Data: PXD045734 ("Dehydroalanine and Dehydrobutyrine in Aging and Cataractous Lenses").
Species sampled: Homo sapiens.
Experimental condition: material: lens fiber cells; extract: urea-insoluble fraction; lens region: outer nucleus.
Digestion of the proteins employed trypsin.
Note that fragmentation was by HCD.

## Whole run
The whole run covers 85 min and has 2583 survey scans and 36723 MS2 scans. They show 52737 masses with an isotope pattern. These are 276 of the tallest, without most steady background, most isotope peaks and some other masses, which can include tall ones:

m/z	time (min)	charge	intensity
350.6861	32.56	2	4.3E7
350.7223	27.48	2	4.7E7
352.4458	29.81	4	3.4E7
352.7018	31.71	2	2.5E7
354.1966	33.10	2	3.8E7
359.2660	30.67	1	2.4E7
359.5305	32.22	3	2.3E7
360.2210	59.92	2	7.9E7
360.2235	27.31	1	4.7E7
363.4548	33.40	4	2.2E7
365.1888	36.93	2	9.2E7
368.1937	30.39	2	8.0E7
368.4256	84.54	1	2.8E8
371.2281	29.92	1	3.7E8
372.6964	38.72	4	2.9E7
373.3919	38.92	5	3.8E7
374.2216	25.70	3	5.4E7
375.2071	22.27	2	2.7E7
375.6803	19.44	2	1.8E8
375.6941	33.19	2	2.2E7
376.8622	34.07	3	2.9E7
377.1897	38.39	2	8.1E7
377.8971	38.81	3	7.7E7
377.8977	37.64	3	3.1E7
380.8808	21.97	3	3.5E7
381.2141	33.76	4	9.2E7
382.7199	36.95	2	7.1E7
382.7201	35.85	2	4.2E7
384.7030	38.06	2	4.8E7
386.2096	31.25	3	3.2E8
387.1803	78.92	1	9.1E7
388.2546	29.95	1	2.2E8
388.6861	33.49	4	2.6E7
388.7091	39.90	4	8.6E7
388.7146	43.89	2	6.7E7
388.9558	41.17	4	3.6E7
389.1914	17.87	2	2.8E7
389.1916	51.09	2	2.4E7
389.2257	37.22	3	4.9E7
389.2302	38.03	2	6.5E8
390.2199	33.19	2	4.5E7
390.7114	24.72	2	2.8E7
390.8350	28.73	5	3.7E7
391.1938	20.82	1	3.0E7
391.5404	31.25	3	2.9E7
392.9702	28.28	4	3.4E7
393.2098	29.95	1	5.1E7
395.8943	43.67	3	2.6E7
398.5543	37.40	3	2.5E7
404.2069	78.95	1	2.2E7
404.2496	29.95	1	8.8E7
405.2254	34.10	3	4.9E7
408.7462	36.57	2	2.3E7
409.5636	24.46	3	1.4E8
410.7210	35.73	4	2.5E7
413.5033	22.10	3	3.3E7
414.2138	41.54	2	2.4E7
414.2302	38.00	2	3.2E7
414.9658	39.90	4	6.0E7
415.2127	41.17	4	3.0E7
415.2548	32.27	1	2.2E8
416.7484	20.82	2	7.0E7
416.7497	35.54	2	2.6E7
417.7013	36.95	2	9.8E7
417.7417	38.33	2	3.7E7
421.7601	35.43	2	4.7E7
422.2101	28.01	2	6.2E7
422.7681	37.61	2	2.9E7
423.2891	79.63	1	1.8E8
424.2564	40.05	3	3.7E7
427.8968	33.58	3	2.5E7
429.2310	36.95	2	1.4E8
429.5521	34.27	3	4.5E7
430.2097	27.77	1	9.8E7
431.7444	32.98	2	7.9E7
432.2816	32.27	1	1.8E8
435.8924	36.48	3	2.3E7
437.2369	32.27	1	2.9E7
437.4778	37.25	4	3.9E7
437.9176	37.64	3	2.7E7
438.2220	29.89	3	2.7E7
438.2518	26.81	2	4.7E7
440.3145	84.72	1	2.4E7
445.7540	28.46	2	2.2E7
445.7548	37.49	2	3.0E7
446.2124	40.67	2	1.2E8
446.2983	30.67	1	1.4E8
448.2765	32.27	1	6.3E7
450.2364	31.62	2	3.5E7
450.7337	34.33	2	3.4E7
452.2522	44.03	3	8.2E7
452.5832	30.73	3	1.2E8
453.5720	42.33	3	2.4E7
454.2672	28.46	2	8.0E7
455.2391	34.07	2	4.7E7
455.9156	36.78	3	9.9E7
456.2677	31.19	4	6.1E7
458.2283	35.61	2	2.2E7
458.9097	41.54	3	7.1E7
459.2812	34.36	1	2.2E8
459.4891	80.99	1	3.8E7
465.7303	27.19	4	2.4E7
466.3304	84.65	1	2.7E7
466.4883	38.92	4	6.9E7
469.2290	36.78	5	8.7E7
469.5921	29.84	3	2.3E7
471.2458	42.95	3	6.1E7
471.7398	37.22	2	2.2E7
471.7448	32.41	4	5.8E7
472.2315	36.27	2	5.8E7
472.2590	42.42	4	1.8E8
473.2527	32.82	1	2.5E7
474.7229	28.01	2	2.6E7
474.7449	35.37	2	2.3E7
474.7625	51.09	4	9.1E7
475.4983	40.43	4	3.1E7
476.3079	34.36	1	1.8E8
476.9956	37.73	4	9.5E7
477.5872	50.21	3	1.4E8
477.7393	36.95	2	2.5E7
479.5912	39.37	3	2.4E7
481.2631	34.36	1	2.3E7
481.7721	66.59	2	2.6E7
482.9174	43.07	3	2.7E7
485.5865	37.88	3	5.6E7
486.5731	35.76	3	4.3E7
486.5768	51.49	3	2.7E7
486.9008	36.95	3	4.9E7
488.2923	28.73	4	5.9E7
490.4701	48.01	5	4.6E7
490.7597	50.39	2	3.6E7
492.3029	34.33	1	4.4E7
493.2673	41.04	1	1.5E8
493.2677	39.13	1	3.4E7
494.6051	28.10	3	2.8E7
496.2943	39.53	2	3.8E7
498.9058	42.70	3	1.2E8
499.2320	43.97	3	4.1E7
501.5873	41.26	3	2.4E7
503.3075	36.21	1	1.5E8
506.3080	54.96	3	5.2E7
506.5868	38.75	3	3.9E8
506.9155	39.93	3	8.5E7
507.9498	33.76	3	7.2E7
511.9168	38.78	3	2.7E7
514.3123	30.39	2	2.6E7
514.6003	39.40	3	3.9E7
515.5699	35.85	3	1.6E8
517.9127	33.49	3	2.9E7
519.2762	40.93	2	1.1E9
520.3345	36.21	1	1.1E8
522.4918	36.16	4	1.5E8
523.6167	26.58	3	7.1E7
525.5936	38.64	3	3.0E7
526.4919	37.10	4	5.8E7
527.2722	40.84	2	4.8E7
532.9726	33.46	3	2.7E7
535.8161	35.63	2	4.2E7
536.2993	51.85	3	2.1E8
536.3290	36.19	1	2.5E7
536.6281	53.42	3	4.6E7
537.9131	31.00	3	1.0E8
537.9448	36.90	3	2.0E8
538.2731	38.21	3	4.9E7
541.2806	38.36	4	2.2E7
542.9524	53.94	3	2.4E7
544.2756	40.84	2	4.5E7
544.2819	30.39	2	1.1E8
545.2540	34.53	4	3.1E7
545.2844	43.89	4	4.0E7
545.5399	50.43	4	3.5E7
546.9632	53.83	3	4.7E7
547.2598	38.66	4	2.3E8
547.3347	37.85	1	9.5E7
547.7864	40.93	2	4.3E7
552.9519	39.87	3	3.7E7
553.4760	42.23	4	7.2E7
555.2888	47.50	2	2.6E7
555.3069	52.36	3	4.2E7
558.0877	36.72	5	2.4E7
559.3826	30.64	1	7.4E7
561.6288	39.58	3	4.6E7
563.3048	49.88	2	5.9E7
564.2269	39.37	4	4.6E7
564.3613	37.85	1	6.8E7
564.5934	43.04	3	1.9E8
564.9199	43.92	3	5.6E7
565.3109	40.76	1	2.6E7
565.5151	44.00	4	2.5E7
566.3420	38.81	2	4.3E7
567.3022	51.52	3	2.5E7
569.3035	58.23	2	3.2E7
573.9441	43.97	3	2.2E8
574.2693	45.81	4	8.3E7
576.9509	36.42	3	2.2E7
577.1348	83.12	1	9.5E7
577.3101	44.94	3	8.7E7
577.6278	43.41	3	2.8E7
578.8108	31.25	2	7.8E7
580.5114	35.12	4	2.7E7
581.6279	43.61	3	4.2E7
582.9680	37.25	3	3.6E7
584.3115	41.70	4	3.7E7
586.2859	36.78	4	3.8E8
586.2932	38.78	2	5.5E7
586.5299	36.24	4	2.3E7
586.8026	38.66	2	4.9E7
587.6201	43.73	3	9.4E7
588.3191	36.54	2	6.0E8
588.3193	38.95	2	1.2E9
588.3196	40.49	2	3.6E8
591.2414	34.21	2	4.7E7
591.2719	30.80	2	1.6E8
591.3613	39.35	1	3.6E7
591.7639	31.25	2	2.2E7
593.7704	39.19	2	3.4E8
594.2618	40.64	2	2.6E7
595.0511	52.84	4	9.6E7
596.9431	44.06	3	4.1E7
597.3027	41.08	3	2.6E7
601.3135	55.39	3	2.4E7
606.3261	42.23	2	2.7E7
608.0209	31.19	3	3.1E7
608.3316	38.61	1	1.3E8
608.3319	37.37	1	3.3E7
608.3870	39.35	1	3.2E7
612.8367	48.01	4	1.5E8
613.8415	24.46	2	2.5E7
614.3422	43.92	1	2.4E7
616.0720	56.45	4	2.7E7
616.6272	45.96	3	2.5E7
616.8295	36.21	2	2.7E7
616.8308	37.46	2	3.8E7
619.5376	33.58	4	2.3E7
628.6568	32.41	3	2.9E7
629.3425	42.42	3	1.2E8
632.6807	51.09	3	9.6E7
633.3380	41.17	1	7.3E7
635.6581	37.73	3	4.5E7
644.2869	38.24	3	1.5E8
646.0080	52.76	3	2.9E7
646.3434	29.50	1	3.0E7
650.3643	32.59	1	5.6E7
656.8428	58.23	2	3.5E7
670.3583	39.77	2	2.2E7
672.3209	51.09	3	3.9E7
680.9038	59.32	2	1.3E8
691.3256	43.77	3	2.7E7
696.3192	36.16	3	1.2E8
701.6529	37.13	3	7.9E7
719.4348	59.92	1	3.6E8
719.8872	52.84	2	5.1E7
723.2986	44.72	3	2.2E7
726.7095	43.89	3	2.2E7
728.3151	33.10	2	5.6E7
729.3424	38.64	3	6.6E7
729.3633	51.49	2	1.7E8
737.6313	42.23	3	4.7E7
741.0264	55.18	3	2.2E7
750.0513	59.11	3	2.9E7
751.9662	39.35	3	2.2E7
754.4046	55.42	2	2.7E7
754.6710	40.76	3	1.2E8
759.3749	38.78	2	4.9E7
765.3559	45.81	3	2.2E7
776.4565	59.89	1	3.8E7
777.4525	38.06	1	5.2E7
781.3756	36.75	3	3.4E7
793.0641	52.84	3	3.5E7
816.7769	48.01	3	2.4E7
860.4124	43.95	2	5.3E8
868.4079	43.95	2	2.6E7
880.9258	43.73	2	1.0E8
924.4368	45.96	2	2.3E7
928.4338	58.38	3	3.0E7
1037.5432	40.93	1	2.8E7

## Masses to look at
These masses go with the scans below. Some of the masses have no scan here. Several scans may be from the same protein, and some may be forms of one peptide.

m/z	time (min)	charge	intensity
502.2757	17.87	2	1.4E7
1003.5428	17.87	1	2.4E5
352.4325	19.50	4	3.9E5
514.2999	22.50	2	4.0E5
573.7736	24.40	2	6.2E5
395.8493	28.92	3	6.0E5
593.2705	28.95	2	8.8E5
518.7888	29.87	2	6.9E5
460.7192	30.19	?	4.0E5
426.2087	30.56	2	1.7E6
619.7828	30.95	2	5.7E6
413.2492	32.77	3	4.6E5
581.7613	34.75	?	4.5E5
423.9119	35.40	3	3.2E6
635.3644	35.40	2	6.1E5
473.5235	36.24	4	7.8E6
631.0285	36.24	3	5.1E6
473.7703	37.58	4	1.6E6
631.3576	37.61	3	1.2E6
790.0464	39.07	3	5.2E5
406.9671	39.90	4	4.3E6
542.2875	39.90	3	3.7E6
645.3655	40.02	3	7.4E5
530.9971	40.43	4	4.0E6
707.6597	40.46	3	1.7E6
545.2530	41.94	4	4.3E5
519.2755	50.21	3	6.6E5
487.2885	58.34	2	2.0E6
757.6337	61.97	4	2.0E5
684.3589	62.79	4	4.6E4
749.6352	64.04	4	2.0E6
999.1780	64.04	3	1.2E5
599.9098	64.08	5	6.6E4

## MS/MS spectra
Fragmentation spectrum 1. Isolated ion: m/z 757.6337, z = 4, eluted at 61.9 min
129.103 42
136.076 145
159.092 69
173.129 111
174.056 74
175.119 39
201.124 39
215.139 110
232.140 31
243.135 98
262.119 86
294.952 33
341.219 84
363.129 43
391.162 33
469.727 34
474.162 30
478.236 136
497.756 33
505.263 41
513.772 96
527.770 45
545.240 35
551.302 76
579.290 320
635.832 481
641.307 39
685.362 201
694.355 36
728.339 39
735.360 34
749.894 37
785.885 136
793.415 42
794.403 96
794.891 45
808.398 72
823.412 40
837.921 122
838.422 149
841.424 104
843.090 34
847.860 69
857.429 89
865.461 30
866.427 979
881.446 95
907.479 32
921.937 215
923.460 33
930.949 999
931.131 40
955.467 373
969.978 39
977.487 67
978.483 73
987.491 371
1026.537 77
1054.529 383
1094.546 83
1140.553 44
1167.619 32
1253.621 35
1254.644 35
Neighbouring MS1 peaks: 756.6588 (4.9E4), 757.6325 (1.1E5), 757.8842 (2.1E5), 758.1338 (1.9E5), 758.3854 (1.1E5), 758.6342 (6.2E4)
Leading candidate: FNEIHSLNVLEGSW[+31.9898]VLYELSNYRGR
Certainty: 0.90
Also possible: nothing close
Protein: Gamma-crystallin D (CRYGD, P07320)
Assignments: 930.95: y15 2+, 866.43: y14 2+, 635.83: y10 2+, 1054.53: b9, 955.47: b8, 987.49: y16 2+, 579.29: y9 2+, 921.94: y15-H2O 2+, 685.36: y11 2+, 838.42: y13 2+ 13C, 136.08: Y immonium, 785.89: y12-NH3 2+, 478.24: b8 2+, 837.92: y13 2+, 173.13: internal-SL-CO, 215.14: internal-EI-CO, 841.42: b7, 243.14: internal-EI, 794.40: y12 2+, 857.43: y14-H2O 2+, 262.12: b2, 1026.54: a9, 551.30: y4, 978.48: y16-H2O 2+, 159.09: W immonium, 977.49: y8-NH3, 527.77: b9 2+, 1140.55: y9-NH3, 363.13: internal-GSW[+31.9898], 505.26: internal-VLYE, 823.41: b7-H2O, 175.12: y1, 728.34: b6, 201.12: internal-SL, 641.31: b5, 1253.62: y10-NH3, 735.36: y6-NH3, 469.73: b8-NH3 2+, 497.76: y8 2+, 391.16: b3, 1167.62: b10, 232.14: y2, 865.46: y7

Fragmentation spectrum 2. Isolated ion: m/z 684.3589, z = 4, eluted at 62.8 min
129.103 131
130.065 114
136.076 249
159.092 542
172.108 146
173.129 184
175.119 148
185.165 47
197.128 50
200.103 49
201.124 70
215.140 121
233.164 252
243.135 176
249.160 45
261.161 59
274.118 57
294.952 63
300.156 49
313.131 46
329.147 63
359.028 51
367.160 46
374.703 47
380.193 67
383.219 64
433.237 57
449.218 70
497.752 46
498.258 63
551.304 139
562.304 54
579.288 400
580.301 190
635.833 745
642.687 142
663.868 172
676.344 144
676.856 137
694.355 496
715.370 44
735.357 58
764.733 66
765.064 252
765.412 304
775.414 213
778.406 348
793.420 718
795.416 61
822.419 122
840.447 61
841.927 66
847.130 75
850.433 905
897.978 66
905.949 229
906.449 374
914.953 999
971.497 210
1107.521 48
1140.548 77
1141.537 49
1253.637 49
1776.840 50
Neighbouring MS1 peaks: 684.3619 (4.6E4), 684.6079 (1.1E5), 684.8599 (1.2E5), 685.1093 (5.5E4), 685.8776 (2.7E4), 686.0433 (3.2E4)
Compared with scan 1, this peptide measures about 293.10 Da lighter. The peaks in common include scan 1's y1, y4, y8 2+, y9 2+ and y10 2+.
Leading candidate: EIHSLNVLEGSWVLYELSNYRGR
Certainty: 0.99
Also possible: nothing close
Protein: Gamma-crystallin D (CRYGD, P07320)
Assignments: 914.95: y15 2+, 850.43: y14 2+, 635.83: y10 2+, 793.42: b7, 159.09: W immonium, 694.36: b6, 579.29: y9 2+, 906.45: y15-NH3 2+, 778.41: y12 2+, 136.08: Y immonium, 905.95: y15-H2O 2+, 775.41: b7-H2O, 971.50: y16 2+, 173.13: internal-SL-CO, 243.14: b2, 175.12: y1, 676.34: b6-H2O, 551.30: y4, 676.86: y11-NH3 2+, 215.14: a2, 1140.55: y9-NH3, 201.12: internal-SL, 449.22: b4-H2O, 380.19: b3, 841.93: y14-NH3 2+, 735.36: y6-NH3, 274.12: internal-SW, 433.24: y7 2+, 562.30: b5-H2O, 300.16: internal-LEG, 1253.64: y10-NH3, 497.75: y8 2+

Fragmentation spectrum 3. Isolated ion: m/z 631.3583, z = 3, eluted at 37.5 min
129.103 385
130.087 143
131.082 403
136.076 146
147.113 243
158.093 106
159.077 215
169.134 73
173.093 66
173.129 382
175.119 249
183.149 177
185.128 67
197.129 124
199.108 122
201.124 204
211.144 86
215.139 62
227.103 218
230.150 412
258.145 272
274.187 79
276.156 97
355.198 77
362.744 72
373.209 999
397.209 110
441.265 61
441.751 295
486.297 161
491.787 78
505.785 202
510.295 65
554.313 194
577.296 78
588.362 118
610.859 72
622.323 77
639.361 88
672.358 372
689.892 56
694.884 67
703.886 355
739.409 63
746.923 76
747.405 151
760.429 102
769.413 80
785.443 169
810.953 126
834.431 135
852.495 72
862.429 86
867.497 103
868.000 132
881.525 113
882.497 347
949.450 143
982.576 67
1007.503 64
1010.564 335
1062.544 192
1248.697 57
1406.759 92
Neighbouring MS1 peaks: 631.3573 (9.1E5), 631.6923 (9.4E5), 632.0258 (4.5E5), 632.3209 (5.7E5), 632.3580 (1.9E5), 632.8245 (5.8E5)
Leading candidate: SALKRPVEQ[+0.9840]PLGEIPEK
Certainty: 0.90
Also possible: nothing close
Protein: Gap junction alpha-8 protein (GJA8, P48165)
Assignments: 373.21: y3, 131.08: a2, 129.10: y1-H2O, 672.36: y6, 703.89: b13 2+, 882.50: y8, 1010.56: b9, 441.75: y8 2+, 258.15: y2-H2O, 147.11: y1, 227.10: internal-Q[+0.9840]P, 159.08: b2, 505.79: b9 2+, 554.31: b10 2+, 183.15: internal-PL-CO, 785.44: y7, 486.30: y4, 130.09: y1-NH3, 868.00: y15 2+ 13C, 810.95: y14 2+, 197.13: internal-PV, 199.11: internal-Q[+0.9840]P-CO, 881.53: b8, 397.21: internal-Q[+0.9840]PLG, 867.50: y15 2+, 760.43: b14 2+, 276.16: y2, 1406.76: b13, 639.36: b12 2+, 211.14: internal-PL, 355.20: y3-H2O, 169.13: internal-PV-CO, 610.86: b11 2+, 982.58: a9, 185.13: internal-AL, 694.88: b13-H2O 2+, 510.30: internal-PLGEI, 441.27: b8 2+

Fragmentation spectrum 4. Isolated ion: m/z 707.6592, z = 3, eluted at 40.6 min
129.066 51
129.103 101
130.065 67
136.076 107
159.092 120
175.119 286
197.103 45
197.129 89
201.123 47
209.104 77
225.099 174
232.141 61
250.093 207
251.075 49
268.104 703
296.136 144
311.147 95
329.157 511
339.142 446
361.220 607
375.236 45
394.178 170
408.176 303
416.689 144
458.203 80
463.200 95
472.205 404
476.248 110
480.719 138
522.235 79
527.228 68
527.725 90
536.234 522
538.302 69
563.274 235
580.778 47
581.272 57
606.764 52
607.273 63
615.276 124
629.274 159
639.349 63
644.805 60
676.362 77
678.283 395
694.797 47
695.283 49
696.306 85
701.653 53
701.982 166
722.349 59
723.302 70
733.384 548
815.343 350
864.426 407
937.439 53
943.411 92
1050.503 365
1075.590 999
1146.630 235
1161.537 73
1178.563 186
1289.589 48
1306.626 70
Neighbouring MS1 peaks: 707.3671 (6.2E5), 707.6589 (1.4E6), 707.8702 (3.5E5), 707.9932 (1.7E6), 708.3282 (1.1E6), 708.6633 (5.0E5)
Leading candidate: RGDYADHQQWMGLSDSVR
Certainty: 0.99
Also possible: nothing close
Protein: Gamma-crystallin D (CRYGD, P07320)
Assignments: 361.22: y3, 733.38: y7, 536.23: b9 2+, 329.16: b3, 864.43: y8, 472.21: b8 2+, 678.28: b6, 1050.50: y9, 815.34: b7, 408.18: b7 2+, 175.12: y1, 563.27: y5, 1178.56: y10, 701.98: precursor-NH3 3+, 629.27: b10 2+, 159.09: W immonium, 476.25: y4, 136.08: Y immonium, 311.15: b3-H2O, 463.20: b8-H2O 2+, 943.41: b8, 527.73: b9-NH3 2+, 676.36: y6, 1161.54: y10-NH3, 723.30: b12 2+, 1306.63: y11, 527.23: b9-H2O 2+, 644.81: y11-H2O 2+, 722.35: y12 2+, 581.27: y10-NH3 2+, 701.65: precursor-H2O 3+, 1289.59: y11-NH3, 694.80: b11 2+, 580.78: y10-H2O 2+, 201.12: internal-LS, 197.10: b2-NH3

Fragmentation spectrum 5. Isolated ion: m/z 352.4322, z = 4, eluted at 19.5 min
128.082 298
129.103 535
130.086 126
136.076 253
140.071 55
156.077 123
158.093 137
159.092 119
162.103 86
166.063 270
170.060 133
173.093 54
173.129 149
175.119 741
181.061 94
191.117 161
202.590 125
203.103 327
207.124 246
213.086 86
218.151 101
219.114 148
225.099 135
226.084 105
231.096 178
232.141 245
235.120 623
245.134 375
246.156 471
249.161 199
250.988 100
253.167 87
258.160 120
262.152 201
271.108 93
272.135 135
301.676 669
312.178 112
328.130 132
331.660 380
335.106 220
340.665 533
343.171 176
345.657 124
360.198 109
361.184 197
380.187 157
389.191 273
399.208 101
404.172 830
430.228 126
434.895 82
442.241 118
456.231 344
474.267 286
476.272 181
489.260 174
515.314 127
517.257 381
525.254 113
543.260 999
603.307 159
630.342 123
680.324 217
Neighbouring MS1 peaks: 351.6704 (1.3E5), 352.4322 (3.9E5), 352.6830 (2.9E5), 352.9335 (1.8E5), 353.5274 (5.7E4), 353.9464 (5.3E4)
Leading candidate: SC[+57.0215]RLIPHSGSHR
Certainty: 0.99
Also possible: nothing close
Protein: Gamma-crystallin D (CRYGD, P07320)
Assignments: 543.26: y5, 404.17: b3, 175.12: y1, 340.67: y6 2+, 517.26: b4, 331.66: y6-H2O 2+, 456.23: y4, 389.19: y7 2+, 680.32: y6, 489.26: a4, 380.19: y7-H2O 2+, 158.09: y1-NH3, 272.14: y5 2+, 202.59: b3 2+, 630.34: b5, 525.25: y5-H2O, 312.18: y2, 399.21: y3

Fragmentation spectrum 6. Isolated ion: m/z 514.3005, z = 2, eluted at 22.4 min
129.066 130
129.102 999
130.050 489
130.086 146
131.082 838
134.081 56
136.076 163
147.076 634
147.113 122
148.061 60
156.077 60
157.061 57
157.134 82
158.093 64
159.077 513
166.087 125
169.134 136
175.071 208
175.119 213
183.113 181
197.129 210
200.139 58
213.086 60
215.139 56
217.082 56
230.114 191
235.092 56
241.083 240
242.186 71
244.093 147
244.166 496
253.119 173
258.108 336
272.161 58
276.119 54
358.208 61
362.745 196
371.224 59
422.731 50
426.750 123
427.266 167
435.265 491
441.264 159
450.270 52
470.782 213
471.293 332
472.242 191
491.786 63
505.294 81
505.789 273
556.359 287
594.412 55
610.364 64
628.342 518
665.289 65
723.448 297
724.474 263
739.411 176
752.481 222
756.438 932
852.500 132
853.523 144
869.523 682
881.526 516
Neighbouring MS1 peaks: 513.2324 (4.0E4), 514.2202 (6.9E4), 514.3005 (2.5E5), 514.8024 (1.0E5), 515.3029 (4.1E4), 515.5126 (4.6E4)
Relative to scan 3, this peptide measures about 864.47 Da lighter. The peaks in common include that scan's b2, b8 and b8 2+. Shifted by that mass, divided by the ion's charge: scan 3's y15 2+ to 435.27 (y7 2+ here).
Leading candidate: SALKRPVEQ
Certainty: 0.99
Also possible: nothing close
Protein: Gap junction alpha-8 protein (GJA8, P48165)
Assignments: 756.44: y6, 131.08: a2, 869.52: y7, 147.08: y1, 628.34: y5, 881.53: b8, 159.08: b2, 244.17: a3, 435.27: y7 2+, 130.05: y1-NH3, 258.11: y2-H2O, 556.36: b5, 505.79: precursor-NH3 2+, 752.48: b7, 470.78: y8 2+, 197.13: internal-PV, 472.24: y4, 739.41: y6-NH3, 441.26: b8 2+, 853.52: a8, 169.13: internal-PV-CO, 852.50: y7-NH3, 129.07: y1-H2O, 426.75: y7-NH3 2+, 505.29: precursor-H2O 2+, 242.19: internal-LK, 272.16: b3, 276.12: y2

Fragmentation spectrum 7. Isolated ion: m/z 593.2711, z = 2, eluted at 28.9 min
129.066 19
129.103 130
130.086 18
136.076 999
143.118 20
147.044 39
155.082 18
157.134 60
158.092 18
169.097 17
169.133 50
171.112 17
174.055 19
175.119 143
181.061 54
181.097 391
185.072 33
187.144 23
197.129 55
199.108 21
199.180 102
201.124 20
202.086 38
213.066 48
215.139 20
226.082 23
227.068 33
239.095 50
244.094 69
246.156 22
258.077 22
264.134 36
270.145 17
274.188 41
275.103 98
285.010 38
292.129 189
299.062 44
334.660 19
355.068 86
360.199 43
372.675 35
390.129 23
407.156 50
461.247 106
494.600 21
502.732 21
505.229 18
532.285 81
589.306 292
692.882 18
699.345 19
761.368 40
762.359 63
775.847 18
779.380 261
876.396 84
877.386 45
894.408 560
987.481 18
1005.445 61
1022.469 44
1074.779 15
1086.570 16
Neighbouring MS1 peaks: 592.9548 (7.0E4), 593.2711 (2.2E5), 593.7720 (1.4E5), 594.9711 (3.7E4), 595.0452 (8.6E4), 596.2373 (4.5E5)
Leading candidate: YQDW[+3.9949]GATNAR
Certainty: 0.90
Also possible: nothing close
Protein: Gamma-crystallin D (CRYGD, P07320)
Assignments: 136.08: Y immonium, 894.41: y8, 589.31: y6, 779.38: y7, 292.13: b2, 175.12: y1, 461.25: y4, 275.10: b2-NH3, 876.40: y8-H2O, 532.29: y5, 244.09: internal-QD, 762.36: y7-NH3, 1005.45: y9-NH3, 407.16: b3, 877.39: y8-NH3, 1022.47: y9, 360.20: y3, 761.37: y7-H2O, 264.13: a2, 390.13: b3-NH3, 246.16: y2, 502.73: y9-H2O 2+, 129.07: internal-GA, 158.09: y1-NH3

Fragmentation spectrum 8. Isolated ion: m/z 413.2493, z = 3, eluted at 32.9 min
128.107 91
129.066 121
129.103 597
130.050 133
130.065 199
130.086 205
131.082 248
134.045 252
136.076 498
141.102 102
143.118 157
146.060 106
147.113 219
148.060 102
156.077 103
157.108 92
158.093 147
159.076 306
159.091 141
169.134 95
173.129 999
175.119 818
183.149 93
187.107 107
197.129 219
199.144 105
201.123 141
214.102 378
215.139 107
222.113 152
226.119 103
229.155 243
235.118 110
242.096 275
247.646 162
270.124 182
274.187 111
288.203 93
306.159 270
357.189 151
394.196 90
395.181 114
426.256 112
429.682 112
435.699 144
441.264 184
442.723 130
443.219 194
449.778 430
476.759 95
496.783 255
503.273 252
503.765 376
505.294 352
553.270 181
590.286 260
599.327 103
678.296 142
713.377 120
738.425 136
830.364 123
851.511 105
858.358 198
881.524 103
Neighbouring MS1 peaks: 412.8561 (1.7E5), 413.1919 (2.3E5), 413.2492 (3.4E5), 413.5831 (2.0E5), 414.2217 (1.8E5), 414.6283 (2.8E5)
Leading candidate: SALKRPVEQPL
Certainty: 0.30
Also possible: nothing close
Protein: Gap junction alpha-8 protein (GJA8, P48165), if the peptide is right
Assignments: 505.29: b9 2+, 159.08: b2, 496.78: b9-NH3 2+, 131.08: a2, 229.16: y2, 441.26: b8 2+, 881.52: b8

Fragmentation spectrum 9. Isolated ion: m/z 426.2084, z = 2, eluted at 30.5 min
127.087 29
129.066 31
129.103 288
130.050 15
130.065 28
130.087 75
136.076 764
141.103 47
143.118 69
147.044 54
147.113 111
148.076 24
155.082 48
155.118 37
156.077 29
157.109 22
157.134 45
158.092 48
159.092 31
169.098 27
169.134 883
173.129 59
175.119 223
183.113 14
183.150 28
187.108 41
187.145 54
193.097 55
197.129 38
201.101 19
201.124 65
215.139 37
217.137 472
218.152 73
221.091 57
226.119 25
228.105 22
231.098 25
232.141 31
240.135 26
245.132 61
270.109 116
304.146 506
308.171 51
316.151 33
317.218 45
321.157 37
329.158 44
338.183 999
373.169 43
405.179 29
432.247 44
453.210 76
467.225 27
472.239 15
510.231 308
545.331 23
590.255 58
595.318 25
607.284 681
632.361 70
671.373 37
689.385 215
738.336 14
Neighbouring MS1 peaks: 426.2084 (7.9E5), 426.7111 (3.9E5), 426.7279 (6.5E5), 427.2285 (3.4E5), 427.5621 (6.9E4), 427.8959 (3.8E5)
Leading candidate: LMPGDYR
Certainty: 0.99
Also possible: nothing close
Protein: Gamma-crystallin D (CRYGD, P07320)
Assignments: 338.18: y2, 136.08: Y immonium, 607.28: y5, 304.15: y5 2+, 217.14: a2, 510.23: y4, 175.12: y1, 270.11: internal-PGD, 453.21: y3, 245.13: b2, 590.26: y5-NH3, 155.08: internal-PG, 158.09: y1-NH3, 321.16: y2-NH3, 127.09: internal-PG-CO, 157.11: y1-H2O

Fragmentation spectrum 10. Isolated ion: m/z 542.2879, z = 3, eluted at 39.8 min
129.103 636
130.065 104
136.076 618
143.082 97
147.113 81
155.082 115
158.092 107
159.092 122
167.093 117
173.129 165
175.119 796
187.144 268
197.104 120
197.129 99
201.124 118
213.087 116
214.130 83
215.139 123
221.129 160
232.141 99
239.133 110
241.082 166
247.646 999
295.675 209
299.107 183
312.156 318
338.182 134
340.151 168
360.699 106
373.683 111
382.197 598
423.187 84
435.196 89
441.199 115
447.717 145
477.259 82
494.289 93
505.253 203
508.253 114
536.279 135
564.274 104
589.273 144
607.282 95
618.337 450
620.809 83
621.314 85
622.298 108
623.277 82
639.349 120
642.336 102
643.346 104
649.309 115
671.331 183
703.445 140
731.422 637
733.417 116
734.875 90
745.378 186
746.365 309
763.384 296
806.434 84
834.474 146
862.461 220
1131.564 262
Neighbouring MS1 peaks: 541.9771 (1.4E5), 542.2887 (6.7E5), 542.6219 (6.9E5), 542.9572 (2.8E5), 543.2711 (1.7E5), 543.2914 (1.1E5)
Leading candidate: GRQYLLMPGDYRR
Certainty: 0.99
Also possible: nothing close
Protein: Gamma-crystallin D (CRYGD, P07320)
Assignments: 247.65: y3 2+, 175.12: y1, 731.42: b6, 136.08: Y immonium, 382.20: y6 2+, 618.34: b5, 746.37: y6-NH3, 763.38: y6, 1131.56: b10, 862.46: b7, 505.25: b4, 745.38: y6-H2O, 447.72: y7 2+, 589.27: internal-PGDYR, 536.28: precursor-H2O 3+, 197.10: b2-NH3, 649.31: y5-NH3, 155.08: internal-PG, 373.68: y6-NH3 2+, 239.13: y3-NH3 2+, 158.09: y1-NH3, 642.34: y10 2+, 494.29: y3, 214.13: b2, 477.26: y3-NH3

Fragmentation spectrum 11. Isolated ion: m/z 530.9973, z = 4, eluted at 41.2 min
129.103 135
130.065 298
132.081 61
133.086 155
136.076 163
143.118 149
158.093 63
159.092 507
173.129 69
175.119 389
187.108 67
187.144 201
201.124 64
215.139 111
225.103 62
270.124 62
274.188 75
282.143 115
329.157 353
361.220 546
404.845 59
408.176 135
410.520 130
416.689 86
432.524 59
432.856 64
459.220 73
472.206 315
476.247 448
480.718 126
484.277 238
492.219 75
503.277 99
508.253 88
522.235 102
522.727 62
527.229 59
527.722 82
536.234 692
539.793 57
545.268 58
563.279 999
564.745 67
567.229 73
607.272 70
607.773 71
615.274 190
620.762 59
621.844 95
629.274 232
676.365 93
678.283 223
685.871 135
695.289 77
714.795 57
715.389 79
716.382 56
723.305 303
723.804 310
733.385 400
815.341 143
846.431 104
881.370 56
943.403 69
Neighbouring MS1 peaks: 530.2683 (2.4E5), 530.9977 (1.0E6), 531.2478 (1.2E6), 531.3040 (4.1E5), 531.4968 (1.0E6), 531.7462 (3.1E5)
The same neutral mass as scan 4, at another charge. The peaks in common include scan 4's b10 2+, b12 2+, y1, y3, y4, y5, y6 and y7.
Leading candidate: RGDYADHQQWMGLSDSVR
Certainty: 0.99
Also possible: nothing close
Protein: Gamma-crystallin D (CRYGD, P07320)
Assignments: 563.28: y5, 536.23: b9 2+, 361.22: y3, 159.09: W immonium, 476.25: y4, 733.39: y7, 175.12: y1, 329.16: b3, 472.21: b8 2+, 723.80: b12 2+ 13C, 723.31: b12 2+, 629.27: b10 2+, 678.28: b6, 136.08: Y immonium, 815.34: b7, 408.18: b7 2+, 282.14: y5 2+, 676.37: y6, 527.72: b9-NH3 2+, 274.19: y2, 492.22: b4, 459.22: y4-NH3, 173.13: internal-LS-CO, 943.40: b8, 187.11: internal-SV, 201.12: internal-LS, 158.09: y1-NH3, 620.76: b10-NH3 2+, 527.23: b9-H2O 2+, 545.27: y5-H2O, 714.80: b12-NH3 2+

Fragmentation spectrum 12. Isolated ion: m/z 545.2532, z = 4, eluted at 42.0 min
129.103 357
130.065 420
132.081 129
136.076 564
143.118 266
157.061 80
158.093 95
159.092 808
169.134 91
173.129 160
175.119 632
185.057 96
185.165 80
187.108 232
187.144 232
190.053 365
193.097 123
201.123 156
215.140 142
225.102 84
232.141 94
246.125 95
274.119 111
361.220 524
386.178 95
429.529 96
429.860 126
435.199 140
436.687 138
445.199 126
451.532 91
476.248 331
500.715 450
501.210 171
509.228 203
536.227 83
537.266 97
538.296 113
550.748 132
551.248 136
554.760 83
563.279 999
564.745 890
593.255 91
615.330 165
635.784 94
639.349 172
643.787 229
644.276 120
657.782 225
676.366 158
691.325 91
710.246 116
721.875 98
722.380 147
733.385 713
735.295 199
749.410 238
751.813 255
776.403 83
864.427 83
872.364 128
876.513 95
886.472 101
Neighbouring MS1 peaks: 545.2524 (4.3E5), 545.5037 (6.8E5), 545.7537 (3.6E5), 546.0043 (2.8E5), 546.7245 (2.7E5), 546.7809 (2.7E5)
Leading candidate: [+57.0215]-RGDYADHQQWMGLSDSVR
Certainty: 0.40
Also possible: RGD[+57.0215]YADHQQWMGLSDSVR 0.25
The site of the modification is ambiguous.
Protein: Gamma-crystallin D (CRYGD, P07320), if the peptide is right
Assignments for the leading candidate: 563.28: y5, 564.75: b9 2+, 159.09: W immonium, 733.39: y7, 175.12: y1, 136.08: Y immonium, 361.22: y3, 500.72: b8 2+, 476.25: y4, 751.81: b12 2+, 187.11: internal-SV, 657.78: b10 2+, 173.13: internal-LS-CO, 676.37: y6, 201.12: internal-LS, 436.69: b7 2+, 872.36: b7, 158.09: y1-NH3, 386.18: b3, 864.43: y8

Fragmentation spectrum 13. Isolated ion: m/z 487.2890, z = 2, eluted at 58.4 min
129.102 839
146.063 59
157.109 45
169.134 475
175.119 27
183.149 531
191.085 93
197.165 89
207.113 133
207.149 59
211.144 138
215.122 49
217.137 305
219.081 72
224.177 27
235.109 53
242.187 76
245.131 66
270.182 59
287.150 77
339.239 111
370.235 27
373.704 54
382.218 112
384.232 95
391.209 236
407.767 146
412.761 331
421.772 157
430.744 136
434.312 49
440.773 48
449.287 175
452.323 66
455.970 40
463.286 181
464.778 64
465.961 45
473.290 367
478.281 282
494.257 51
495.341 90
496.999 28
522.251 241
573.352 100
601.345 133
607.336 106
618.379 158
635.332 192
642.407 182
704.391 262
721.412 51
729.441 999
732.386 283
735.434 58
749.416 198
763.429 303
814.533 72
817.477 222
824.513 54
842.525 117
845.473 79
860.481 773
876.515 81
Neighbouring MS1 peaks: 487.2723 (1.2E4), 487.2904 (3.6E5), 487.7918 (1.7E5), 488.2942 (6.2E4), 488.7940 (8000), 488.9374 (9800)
Leading candidate: no confident match

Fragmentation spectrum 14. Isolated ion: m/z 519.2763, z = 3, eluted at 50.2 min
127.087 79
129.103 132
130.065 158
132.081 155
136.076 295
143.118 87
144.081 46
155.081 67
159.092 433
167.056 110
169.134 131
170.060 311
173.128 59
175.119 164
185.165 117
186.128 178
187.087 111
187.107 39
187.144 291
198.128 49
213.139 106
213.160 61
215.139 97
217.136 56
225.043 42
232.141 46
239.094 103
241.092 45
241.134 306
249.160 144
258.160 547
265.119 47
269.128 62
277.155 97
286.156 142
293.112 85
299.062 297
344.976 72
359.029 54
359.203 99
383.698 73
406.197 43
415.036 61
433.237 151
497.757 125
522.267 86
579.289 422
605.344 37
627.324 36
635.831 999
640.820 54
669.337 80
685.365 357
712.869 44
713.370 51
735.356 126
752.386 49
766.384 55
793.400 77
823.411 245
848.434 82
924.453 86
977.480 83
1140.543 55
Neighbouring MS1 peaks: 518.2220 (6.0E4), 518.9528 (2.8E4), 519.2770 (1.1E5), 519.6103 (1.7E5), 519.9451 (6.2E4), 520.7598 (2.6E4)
Relative to scan 2, this peptide measures about 1178.60 Da lighter. Recurring here: scan 2's y1, y7 2+, y8 2+, y9 2+ and y10 2+.
Leading candidate: WVLYELSNYRGR
Certainty: 0.99
Also possible: nothing close
Protein: Gamma-crystallin D (CRYGD, P07320)
Assignments: 635.83: y10 2+, 258.16: a2, 159.09: W immonium, 579.29: y9 2+, 685.37: y11 2+, 136.08: Y immonium, 175.12: y1, 433.24: y7 2+, 249.16: internal-LY-CO, 286.16: b2, 735.36: y6-NH3, 497.76: y8 2+, 185.17: internal-VL-CO, 277.16: internal-LY, 293.11: internal-YE, 977.48: y8-NH3, 848.43: y7-NH3, 213.16: internal-VL, 1140.54: y9-NH3, 752.39: y6, 265.12: internal-YE-CO, 232.14: y2, 406.20: internal-LYE, 627.32: y10-NH3 2+

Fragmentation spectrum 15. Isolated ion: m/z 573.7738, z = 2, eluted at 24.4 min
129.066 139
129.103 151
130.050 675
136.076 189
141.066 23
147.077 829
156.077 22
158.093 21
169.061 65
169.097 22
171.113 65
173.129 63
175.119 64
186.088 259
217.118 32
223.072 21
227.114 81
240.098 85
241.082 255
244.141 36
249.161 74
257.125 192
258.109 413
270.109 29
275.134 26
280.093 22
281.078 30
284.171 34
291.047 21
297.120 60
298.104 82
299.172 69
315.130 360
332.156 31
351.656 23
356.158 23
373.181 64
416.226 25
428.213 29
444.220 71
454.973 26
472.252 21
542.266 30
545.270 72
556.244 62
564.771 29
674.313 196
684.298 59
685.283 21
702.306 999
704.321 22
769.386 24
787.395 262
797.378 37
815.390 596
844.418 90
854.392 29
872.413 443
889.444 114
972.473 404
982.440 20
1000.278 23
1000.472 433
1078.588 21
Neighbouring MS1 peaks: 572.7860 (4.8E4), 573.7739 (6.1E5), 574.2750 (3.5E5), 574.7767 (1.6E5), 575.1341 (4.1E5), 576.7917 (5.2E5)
Leading candidate: SREAEELGQQ
Certainty: 0.99
Also possible: nothing close
Protein: Gap junction alpha-8 protein (GJA8, P48165)
Assignments: 702.31: b6, 147.08: y1, 130.05: y1-NH3, 815.39: b7, 872.41: b8, 1000.47: b9, 258.11: y2-NH3, 972.47: a9, 315.13: y3-NH3, 787.40: a7, 186.09: internal-GQ, 674.31: a6, 257.13: y2-H2O, 129.07: y1-H2O, 844.42: a8, 227.11: b2-NH3, 444.22: b4, 299.17: internal-LGQ, 171.11: internal-LG, 373.18: b3, 684.30: b6-H2O, 797.38: b7-H2O, 244.14: b2, 332.16: y3, 854.39: b8-H2O, 564.77: precursor-H2O 2+, 428.21: y4-NH3, 275.13: y2, 416.23: a4, 356.16: b3-NH3, 351.66: b6 2+, 685.28: b6-NH3, 158.09: internal-GQ-CO

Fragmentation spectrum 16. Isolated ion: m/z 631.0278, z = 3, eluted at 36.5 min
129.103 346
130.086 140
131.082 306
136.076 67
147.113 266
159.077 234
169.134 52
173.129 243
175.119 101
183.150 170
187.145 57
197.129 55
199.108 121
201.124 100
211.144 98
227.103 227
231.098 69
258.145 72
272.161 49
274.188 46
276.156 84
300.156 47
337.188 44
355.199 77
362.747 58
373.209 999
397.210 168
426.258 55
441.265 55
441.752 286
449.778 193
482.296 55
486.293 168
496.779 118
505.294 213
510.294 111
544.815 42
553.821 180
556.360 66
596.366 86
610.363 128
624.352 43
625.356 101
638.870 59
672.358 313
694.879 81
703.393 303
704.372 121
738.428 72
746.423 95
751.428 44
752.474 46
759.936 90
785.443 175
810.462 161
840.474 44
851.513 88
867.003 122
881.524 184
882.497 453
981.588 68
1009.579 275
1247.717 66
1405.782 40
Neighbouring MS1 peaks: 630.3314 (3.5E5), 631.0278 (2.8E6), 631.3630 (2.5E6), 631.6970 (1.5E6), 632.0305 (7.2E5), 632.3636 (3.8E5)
Compared with scan 3, this peptide measures about 0.99 Da lighter. Shared peaks include that scan's y1, y2, y3, y4, y6, y7, y8 and y8 2+. Shifted by that mass, divided by the ion's charge: that scan's b9 to 1009.58, b9 2+ to 505.29, b10 2+ to 553.82, b11 2+ to 610.36, b12 2+ to 638.87.
Leading candidate: SALKRPVEQPLGEIPEK
Certainty: 0.99
Also possible: nothing close
Protein: Gap junction alpha-8 protein (GJA8, P48165)
Assignments: 373.21: y3, 882.50: y8, 129.10: y1-H2O, 672.36: y6, 131.08: a2, 703.39: b13 2+, 441.75: y8 2+, 1009.58: b9, 147.11: y1, 159.08: b2, 227.10: internal-PE, 505.29: b9 2+, 881.52: b8, 553.82: b10 2+, 785.44: y7, 183.15: internal-PL-CO, 397.21: internal-PLGE, 486.29: y4, 810.46: y14 2+, 130.09: y1-NH3, 610.36: b11 2+, 867.00: y15 2+, 199.11: internal-PE-CO, 496.78: b9-NH3 2+, 510.29: internal-PLGEI, 625.36: precursor-NH3 3+, 211.14: internal-PL, 759.94: b14 2+, 276.16: y2, 694.88: b13-NH3 2+, 355.20: y3-H2O, 258.15: y2-H2O, 981.59: a9, 556.36: b5, 638.87: b12 2+, 197.13: internal-PV, 441.27: b8 2+, 169.13: internal-PV-CO, 272.16: b3, 300.16: internal-LGE, 752.47: b7, 751.43: b14-NH3 2+, 544.82: b10-H2O 2+, 1405.78: b13

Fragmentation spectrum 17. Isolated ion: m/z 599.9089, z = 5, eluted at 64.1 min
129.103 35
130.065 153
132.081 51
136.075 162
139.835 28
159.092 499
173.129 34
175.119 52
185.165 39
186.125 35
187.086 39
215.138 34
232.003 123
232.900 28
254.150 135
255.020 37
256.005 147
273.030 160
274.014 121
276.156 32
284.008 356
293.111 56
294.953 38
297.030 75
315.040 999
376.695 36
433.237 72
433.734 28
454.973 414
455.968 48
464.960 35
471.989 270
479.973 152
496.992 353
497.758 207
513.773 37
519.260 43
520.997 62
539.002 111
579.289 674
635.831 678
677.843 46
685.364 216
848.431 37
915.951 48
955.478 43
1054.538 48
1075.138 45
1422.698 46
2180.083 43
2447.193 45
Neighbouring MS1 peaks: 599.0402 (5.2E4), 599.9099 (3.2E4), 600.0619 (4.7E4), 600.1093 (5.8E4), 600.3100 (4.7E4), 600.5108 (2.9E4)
Relative to scan 1, the neutral mass is about 32.00 Da lighter. The peaks in common include that scan's b8, b9, y1, y8 2+, y9 2+, y10 2+ and y11 2+.
Leading candidate: FNEIHSLNVLEGSWVLYELSNYRGR
Certainty: 0.90
Also possible: nothing close
Protein: Gamma-crystallin D (CRYGD, P07320)
Assignments: 635.83: y10 2+, 579.29: y9 2+, 159.09: W immonium, 685.36: y11 2+, 497.76: y8 2+, 136.08: Y immonium, 433.24: y7 2+, 175.12: y1, 1054.54: b9, 1422.70: b13-H2O, 519.26: b9-NH3 2+, 955.48: b8, 848.43: y7-NH3, 376.70: y6 2+, 276.16: y4 2+

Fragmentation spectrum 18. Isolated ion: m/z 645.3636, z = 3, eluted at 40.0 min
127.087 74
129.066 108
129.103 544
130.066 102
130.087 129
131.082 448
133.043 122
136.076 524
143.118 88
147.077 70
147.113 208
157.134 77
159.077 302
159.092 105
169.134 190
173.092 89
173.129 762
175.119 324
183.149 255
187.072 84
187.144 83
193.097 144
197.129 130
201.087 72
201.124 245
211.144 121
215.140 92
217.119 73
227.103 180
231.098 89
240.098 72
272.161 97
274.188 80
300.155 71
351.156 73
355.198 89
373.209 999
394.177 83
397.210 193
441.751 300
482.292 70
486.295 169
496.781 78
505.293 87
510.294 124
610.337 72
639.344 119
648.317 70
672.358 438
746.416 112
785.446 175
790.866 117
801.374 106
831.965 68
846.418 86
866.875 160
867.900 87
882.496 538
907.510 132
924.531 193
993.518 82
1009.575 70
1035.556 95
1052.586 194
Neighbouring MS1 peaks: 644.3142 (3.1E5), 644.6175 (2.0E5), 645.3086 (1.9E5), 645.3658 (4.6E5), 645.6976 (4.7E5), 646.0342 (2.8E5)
Relative to scan 16, the neutral mass is about 43.01 Da heavier. Recurring here: that scan's b3, y1, y3, y4, y6, y7, y8 and y8 2+. Shifted by that mass, divided by the ion's charge: scan 16's b8 to 924.53, b9 to 1052.59, y14 2+ to 831.97.
Leading candidate: SALK[+43.0058]RPVEQPLGEIPEK
Certainty: 0.90
Also possible: nothing close
Protein: Gap junction alpha-8 protein (GJA8, P48165)
Assignments: 373.21: y3, 129.10: y1-H2O, 882.50: y8, 131.08: a2, 672.36: y6, 159.08: b2, 441.75: y8 2+, 183.15: internal-PL-CO, 147.11: y1, 1052.59: b9, 924.53: b8, 397.21: internal-PLGE, 169.13: internal-PV-CO, 227.10: internal-PE, 785.45: y7, 486.30: y4, 907.51: b8-NH3, 197.13: internal-PV, 130.09: y1-NH3, 510.29: internal-PLGEI, 211.14: internal-PL, 746.42: y13 2+, 272.16: b3, 1035.56: b9-NH3, 355.20: y3-H2O, 187.07: internal-GE, 300.16: internal-LGE, 831.97: y14 2+

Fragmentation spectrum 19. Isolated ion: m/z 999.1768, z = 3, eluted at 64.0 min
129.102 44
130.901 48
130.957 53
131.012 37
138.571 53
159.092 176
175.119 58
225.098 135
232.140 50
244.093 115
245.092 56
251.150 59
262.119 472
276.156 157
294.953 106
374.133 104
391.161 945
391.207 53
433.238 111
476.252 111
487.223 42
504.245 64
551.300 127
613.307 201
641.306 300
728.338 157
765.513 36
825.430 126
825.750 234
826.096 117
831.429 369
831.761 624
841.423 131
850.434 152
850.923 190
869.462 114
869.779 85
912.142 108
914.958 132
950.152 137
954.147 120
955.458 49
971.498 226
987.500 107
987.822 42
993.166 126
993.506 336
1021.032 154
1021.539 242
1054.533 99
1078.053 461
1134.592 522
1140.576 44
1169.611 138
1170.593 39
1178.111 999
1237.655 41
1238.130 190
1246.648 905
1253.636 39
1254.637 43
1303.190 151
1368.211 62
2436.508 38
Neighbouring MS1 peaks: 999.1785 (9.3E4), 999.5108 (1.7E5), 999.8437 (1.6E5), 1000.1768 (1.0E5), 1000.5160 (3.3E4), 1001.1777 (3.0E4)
Same neutral mass as scan 17, at another charge and at about the same time. Recurring here: that scan's b8, b9, y1, y4 2+ and y7 2+.
Leading candidate: FNEIHSLNVLEGSWVLYELSNYRGR
Certainty: 0.99
Also possible: nothing close
Protein: Gamma-crystallin D (CRYGD, P07320)
Assignments: 1178.11: y20 2+, 391.16: b3, 1246.65: y21 2+, 1134.59: y19 2+, 262.12: b2, 1078.05: y18 2+, 993.51: precursor-NH3 3+, 641.31: b5, 1021.54: y17 2+ 13C, 971.50: y16 2+, 613.31: a5, 1238.13: y21-NH3 2+, 159.09: W immonium, 728.34: b6, 276.16: y4 2+, 1021.03: y17 2+, 850.43: y14 2+, 1303.19: y22 2+, 1169.61: y20-NH3 2+, 950.15: y24 3+, 225.10: internal-HS, 914.96: y15 2+, 841.42: b7, 551.30: y4, 993.17: precursor-H2O 3+, 244.09: internal-NE, 476.25: a4, 433.24: y7 2+, 912.14: y23 3+, 374.13: b3-NH3, 1054.53: b9, 504.25: b4, 251.15: internal-IH, 175.12: y1, 245.09: b2-NH3, 232.14: y2, 955.46: b8, 1254.64: y10-NH3 13C, 487.22: b4-NH3, 1253.64: y10-NH3

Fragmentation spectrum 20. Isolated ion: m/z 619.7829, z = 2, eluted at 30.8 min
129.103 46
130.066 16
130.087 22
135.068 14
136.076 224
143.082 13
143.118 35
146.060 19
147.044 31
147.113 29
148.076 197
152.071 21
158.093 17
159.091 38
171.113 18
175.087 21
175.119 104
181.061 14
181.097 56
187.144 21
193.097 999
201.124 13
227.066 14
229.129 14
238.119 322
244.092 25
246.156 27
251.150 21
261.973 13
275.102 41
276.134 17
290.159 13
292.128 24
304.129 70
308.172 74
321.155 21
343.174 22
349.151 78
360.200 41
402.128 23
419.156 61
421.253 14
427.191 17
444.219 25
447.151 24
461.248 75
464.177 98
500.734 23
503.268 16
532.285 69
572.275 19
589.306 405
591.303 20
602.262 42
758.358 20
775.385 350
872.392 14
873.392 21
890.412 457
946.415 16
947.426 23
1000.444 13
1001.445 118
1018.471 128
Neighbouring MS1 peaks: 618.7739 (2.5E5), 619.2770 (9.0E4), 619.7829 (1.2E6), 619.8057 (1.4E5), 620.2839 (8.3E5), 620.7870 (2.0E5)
Compared with scan 7, the neutral mass is about 53.02 Da heavier. Shared peaks include scan 7's y1, y2, y3, y4, y5 and y6.
Leading candidate: [+57.0215]-YQDWGATNAR
Certainty: 0.85
Also possible: nothing close
Protein: Gamma-crystallin D (CRYGD, P07320)
Assignments: 193.10: a1, 890.41: y8, 589.31: y6, 775.39: y7, 136.08: Y immonium, 1018.47: y9, 1001.45: y9-NH3, 175.12: y1, 464.18: b3, 349.15: b2, 461.25: y4, 532.29: y5, 360.20: y3, 159.09: W immonium, 246.16: y2, 244.09: internal-QD, 444.22: y4-NH3, 447.15: b3-NH3, 500.73: y9-H2O 2+, 343.17: y3-NH3, 321.16: a2, 873.39: y8-NH3, 758.36: y7-NH3, 572.28: y6-NH3, 158.09: y1-NH3, 229.13: y2-NH3

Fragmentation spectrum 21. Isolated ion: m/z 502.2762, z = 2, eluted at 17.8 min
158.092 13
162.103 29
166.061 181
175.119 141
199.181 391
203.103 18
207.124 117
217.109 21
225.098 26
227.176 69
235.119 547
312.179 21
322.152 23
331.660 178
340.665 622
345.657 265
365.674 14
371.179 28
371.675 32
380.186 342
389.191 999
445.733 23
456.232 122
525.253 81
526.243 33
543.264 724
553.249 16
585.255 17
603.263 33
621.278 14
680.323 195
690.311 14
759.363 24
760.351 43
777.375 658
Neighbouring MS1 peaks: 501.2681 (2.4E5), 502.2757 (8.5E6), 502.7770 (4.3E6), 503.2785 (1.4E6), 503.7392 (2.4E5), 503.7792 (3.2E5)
Relative to scan 5, the neutral mass is about 403.16 Da lighter. Shared peaks include scan 5's y1, y2, y4, y5, y6, y6 2+ and y7 2+. Shifted by that mass: that scan's b5 to 227.18 (b2 here).
Leading candidate: LIPHSGSHR
Certainty: 0.99
Also possible: nothing close
Protein: Gamma-crystallin D (CRYGD, P07320)
Assignments: 389.19: y7 2+, 543.26: y5, 777.38: y7, 340.67: y6 2+, 235.12: internal-PH, 199.18: a2, 380.19: y7-H2O 2+, 680.32: y6, 331.66: y6-H2O 2+, 175.12: y1, 456.23: y4, 207.12: internal-PH-CO, 525.25: y5-H2O, 227.18: b2, 760.35: y7-NH3, 603.26: internal-PHSGSH, 526.24: y5-NH3, 225.10: internal-HS, 759.36: y7-H2O, 322.15: internal-PHS, 445.73: y8 2+, 312.18: y2, 158.09: y1-NH3

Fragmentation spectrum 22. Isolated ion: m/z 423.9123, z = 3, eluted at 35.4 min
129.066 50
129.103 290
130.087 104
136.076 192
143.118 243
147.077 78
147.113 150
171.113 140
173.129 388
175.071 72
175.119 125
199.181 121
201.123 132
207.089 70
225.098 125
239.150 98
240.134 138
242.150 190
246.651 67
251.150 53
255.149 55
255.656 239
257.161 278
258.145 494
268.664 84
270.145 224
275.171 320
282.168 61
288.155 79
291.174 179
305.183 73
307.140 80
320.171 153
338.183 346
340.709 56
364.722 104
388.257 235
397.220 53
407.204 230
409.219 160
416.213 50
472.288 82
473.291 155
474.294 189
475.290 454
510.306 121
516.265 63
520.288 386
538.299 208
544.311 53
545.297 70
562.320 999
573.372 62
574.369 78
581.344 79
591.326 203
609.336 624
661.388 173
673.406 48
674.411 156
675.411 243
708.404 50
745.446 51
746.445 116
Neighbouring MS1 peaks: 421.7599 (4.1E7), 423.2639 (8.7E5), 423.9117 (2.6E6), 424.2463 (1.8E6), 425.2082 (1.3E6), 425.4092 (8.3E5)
Leading candidate: SLHSIAVSSIQK
Certainty: 0.99
Also possible: nothing close
Protein: Gap junction alpha-8 protein (GJA8, P48165)
Assignments: 562.32: y5, 609.34: b6, 258.15: y2-NH3, 475.29: y4, 173.13: a2, 520.29: b5-H2O, 338.18: b3, 275.17: y2, 129.10: y1-H2O, 257.16: y2-H2O, 143.12: internal-AV-CO, 388.26: y3, 407.20: b4-H2O, 270.15: internal-SSI-H2O, 538.30: b5, 591.33: b6-H2O, 242.15: internal-IQ, 661.39: y6, 409.22: internal-HSIA, 320.17: b3-H2O, 147.11: y1, 171.11: internal-AV, 201.12: b2, 225.10: internal-HS, 510.31: a5, 130.09: y1-NH3, 581.34: a6, 288.16: internal-SSI, 147.08: internal-SS-CO, 175.07: internal-SS, 207.09: internal-HS-H2O, 545.30: y5-NH3, 544.31: y5-H2O, 251.15: internal-LH, 416.21: internal-SSIQ, 708.40: b7

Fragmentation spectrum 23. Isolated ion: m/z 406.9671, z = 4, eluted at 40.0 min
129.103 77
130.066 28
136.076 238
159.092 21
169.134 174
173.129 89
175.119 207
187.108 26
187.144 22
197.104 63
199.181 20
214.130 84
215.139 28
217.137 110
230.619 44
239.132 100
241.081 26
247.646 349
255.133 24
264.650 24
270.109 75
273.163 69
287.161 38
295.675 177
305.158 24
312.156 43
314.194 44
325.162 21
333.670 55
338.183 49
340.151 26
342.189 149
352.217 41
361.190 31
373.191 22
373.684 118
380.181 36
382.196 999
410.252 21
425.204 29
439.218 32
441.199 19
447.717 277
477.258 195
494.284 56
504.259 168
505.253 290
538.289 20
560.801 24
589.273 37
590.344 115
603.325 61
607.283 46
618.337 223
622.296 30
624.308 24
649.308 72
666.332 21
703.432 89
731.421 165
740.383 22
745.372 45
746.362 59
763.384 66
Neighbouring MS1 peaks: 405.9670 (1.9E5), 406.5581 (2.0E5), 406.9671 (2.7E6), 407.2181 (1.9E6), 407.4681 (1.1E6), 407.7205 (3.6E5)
The same neutral mass as scan 10, at another charge and at about the same time. Recurring here: scan 10's b5, b6, y1, y3, y3 2+, y6, y6 2+ and y7 2+.
Leading candidate: GRQYLLMPGDYRR
Certainty: 0.99
Also possible: nothing close
Protein: Gamma-crystallin D (CRYGD, P07320)
Assignments: 382.20: y6 2+, 247.65: y3 2+, 505.25: b4, 447.72: y7 2+, 136.08: Y immonium, 618.34: b5, 175.12: y1, 477.26: y3-NH3, 504.26: y8 2+, 731.42: b6, 342.19: b3, 373.68: y6-NH3 2+, 590.34: a5, 239.13: y3-NH3 2+, 214.13: b2, 270.11: internal-PGD, 649.31: y5-NH3, 763.38: y6, 197.10: b2-NH3, 746.36: y6-NH3, 494.28: y3, 333.67: y5 2+, 745.37: y6-H2O, 314.19: a3, 589.27: internal-PGDYR, 255.13: y6 3+, 560.80: y9 2+, 305.16: y4 2+, 373.19: y6-H2O 2+, 666.33: y5, 325.16: b3-NH3

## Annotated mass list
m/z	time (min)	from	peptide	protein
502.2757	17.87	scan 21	LIPHSGSHR	CRYGD
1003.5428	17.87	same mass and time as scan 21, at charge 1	LIPHSGSHR	CRYGD
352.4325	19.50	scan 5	SC[+57.0215]RLIPHSGSHR	CRYGD
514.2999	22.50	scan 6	SALKRPVEQ	GJA8
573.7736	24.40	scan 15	SREAEELGQQ	GJA8
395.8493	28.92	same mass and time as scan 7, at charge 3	YQDW[+3.9949]GATNAR	CRYGD
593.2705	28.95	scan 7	YQDW[+3.9949]GATNAR	CRYGD
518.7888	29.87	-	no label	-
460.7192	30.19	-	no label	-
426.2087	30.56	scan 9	LMPGDYR	CRYGD
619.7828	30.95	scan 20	[+57.0215]-YQDWGATNAR	CRYGD
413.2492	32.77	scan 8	SALKRPVEQPL (only a guess)	GJA8, if the peptide is right
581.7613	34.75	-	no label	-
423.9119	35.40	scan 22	SLHSIAVSSIQK	GJA8
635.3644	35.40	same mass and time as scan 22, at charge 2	SLHSIAVSSIQK	GJA8
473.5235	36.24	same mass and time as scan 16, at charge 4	SALKRPVEQPLGEIPEK	GJA8
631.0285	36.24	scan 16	SALKRPVEQPLGEIPEK	GJA8
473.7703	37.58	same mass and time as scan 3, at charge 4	SALKRPVEQ[+0.9840]PLGEIPEK	GJA8
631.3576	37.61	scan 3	SALKRPVEQ[+0.9840]PLGEIPEK	GJA8
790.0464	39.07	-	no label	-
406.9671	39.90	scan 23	GRQYLLMPGDYRR	CRYGD
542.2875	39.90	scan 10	GRQYLLMPGDYRR	CRYGD
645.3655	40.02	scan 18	SALK[+43.0058]RPVEQPLGEIPEK	GJA8
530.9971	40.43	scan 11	RGDYADHQQWMGLSDSVR	CRYGD
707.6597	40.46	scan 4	RGDYADHQQWMGLSDSVR	CRYGD
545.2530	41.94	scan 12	[+57.0215]-RGDYADHQQWMGLSDSVR (only a guess)	CRYGD, if the peptide is right
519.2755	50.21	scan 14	WVLYELSNYRGR	CRYGD
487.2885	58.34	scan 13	no label	-
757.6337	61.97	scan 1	FNEIHSLNVLEGSW[+31.9898]VLYELSNYRGR	CRYGD
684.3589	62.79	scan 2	EIHSLNVLEGSWVLYELSNYRGR	CRYGD
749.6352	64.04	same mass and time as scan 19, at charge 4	FNEIHSLNVLEGSWVLYELSNYRGR	CRYGD
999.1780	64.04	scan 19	FNEIHSLNVLEGSWVLYELSNYRGR	CRYGD
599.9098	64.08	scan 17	FNEIHSLNVLEGSWVLYELSNYRGR	CRYGD

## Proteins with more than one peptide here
- Scans 1, 2, 4, 5, 7, 9, 10, 11, 14, 17, 19, 20, 21 and 23: 9 peptides of Gamma-crystallin D (CRYGD, P07320). These scans cover residues 60-89 and 118-163 of its 174 residues. Scan 12 may belong here too.
- Scans 3, 6, 15, 16, 18 and 22: 4 peptides of Gap junction alpha-8 protein (GJA8, P48165). These scans cover residues 108-117 and 234-262 of its 433 residues. Scan 8 may belong here too.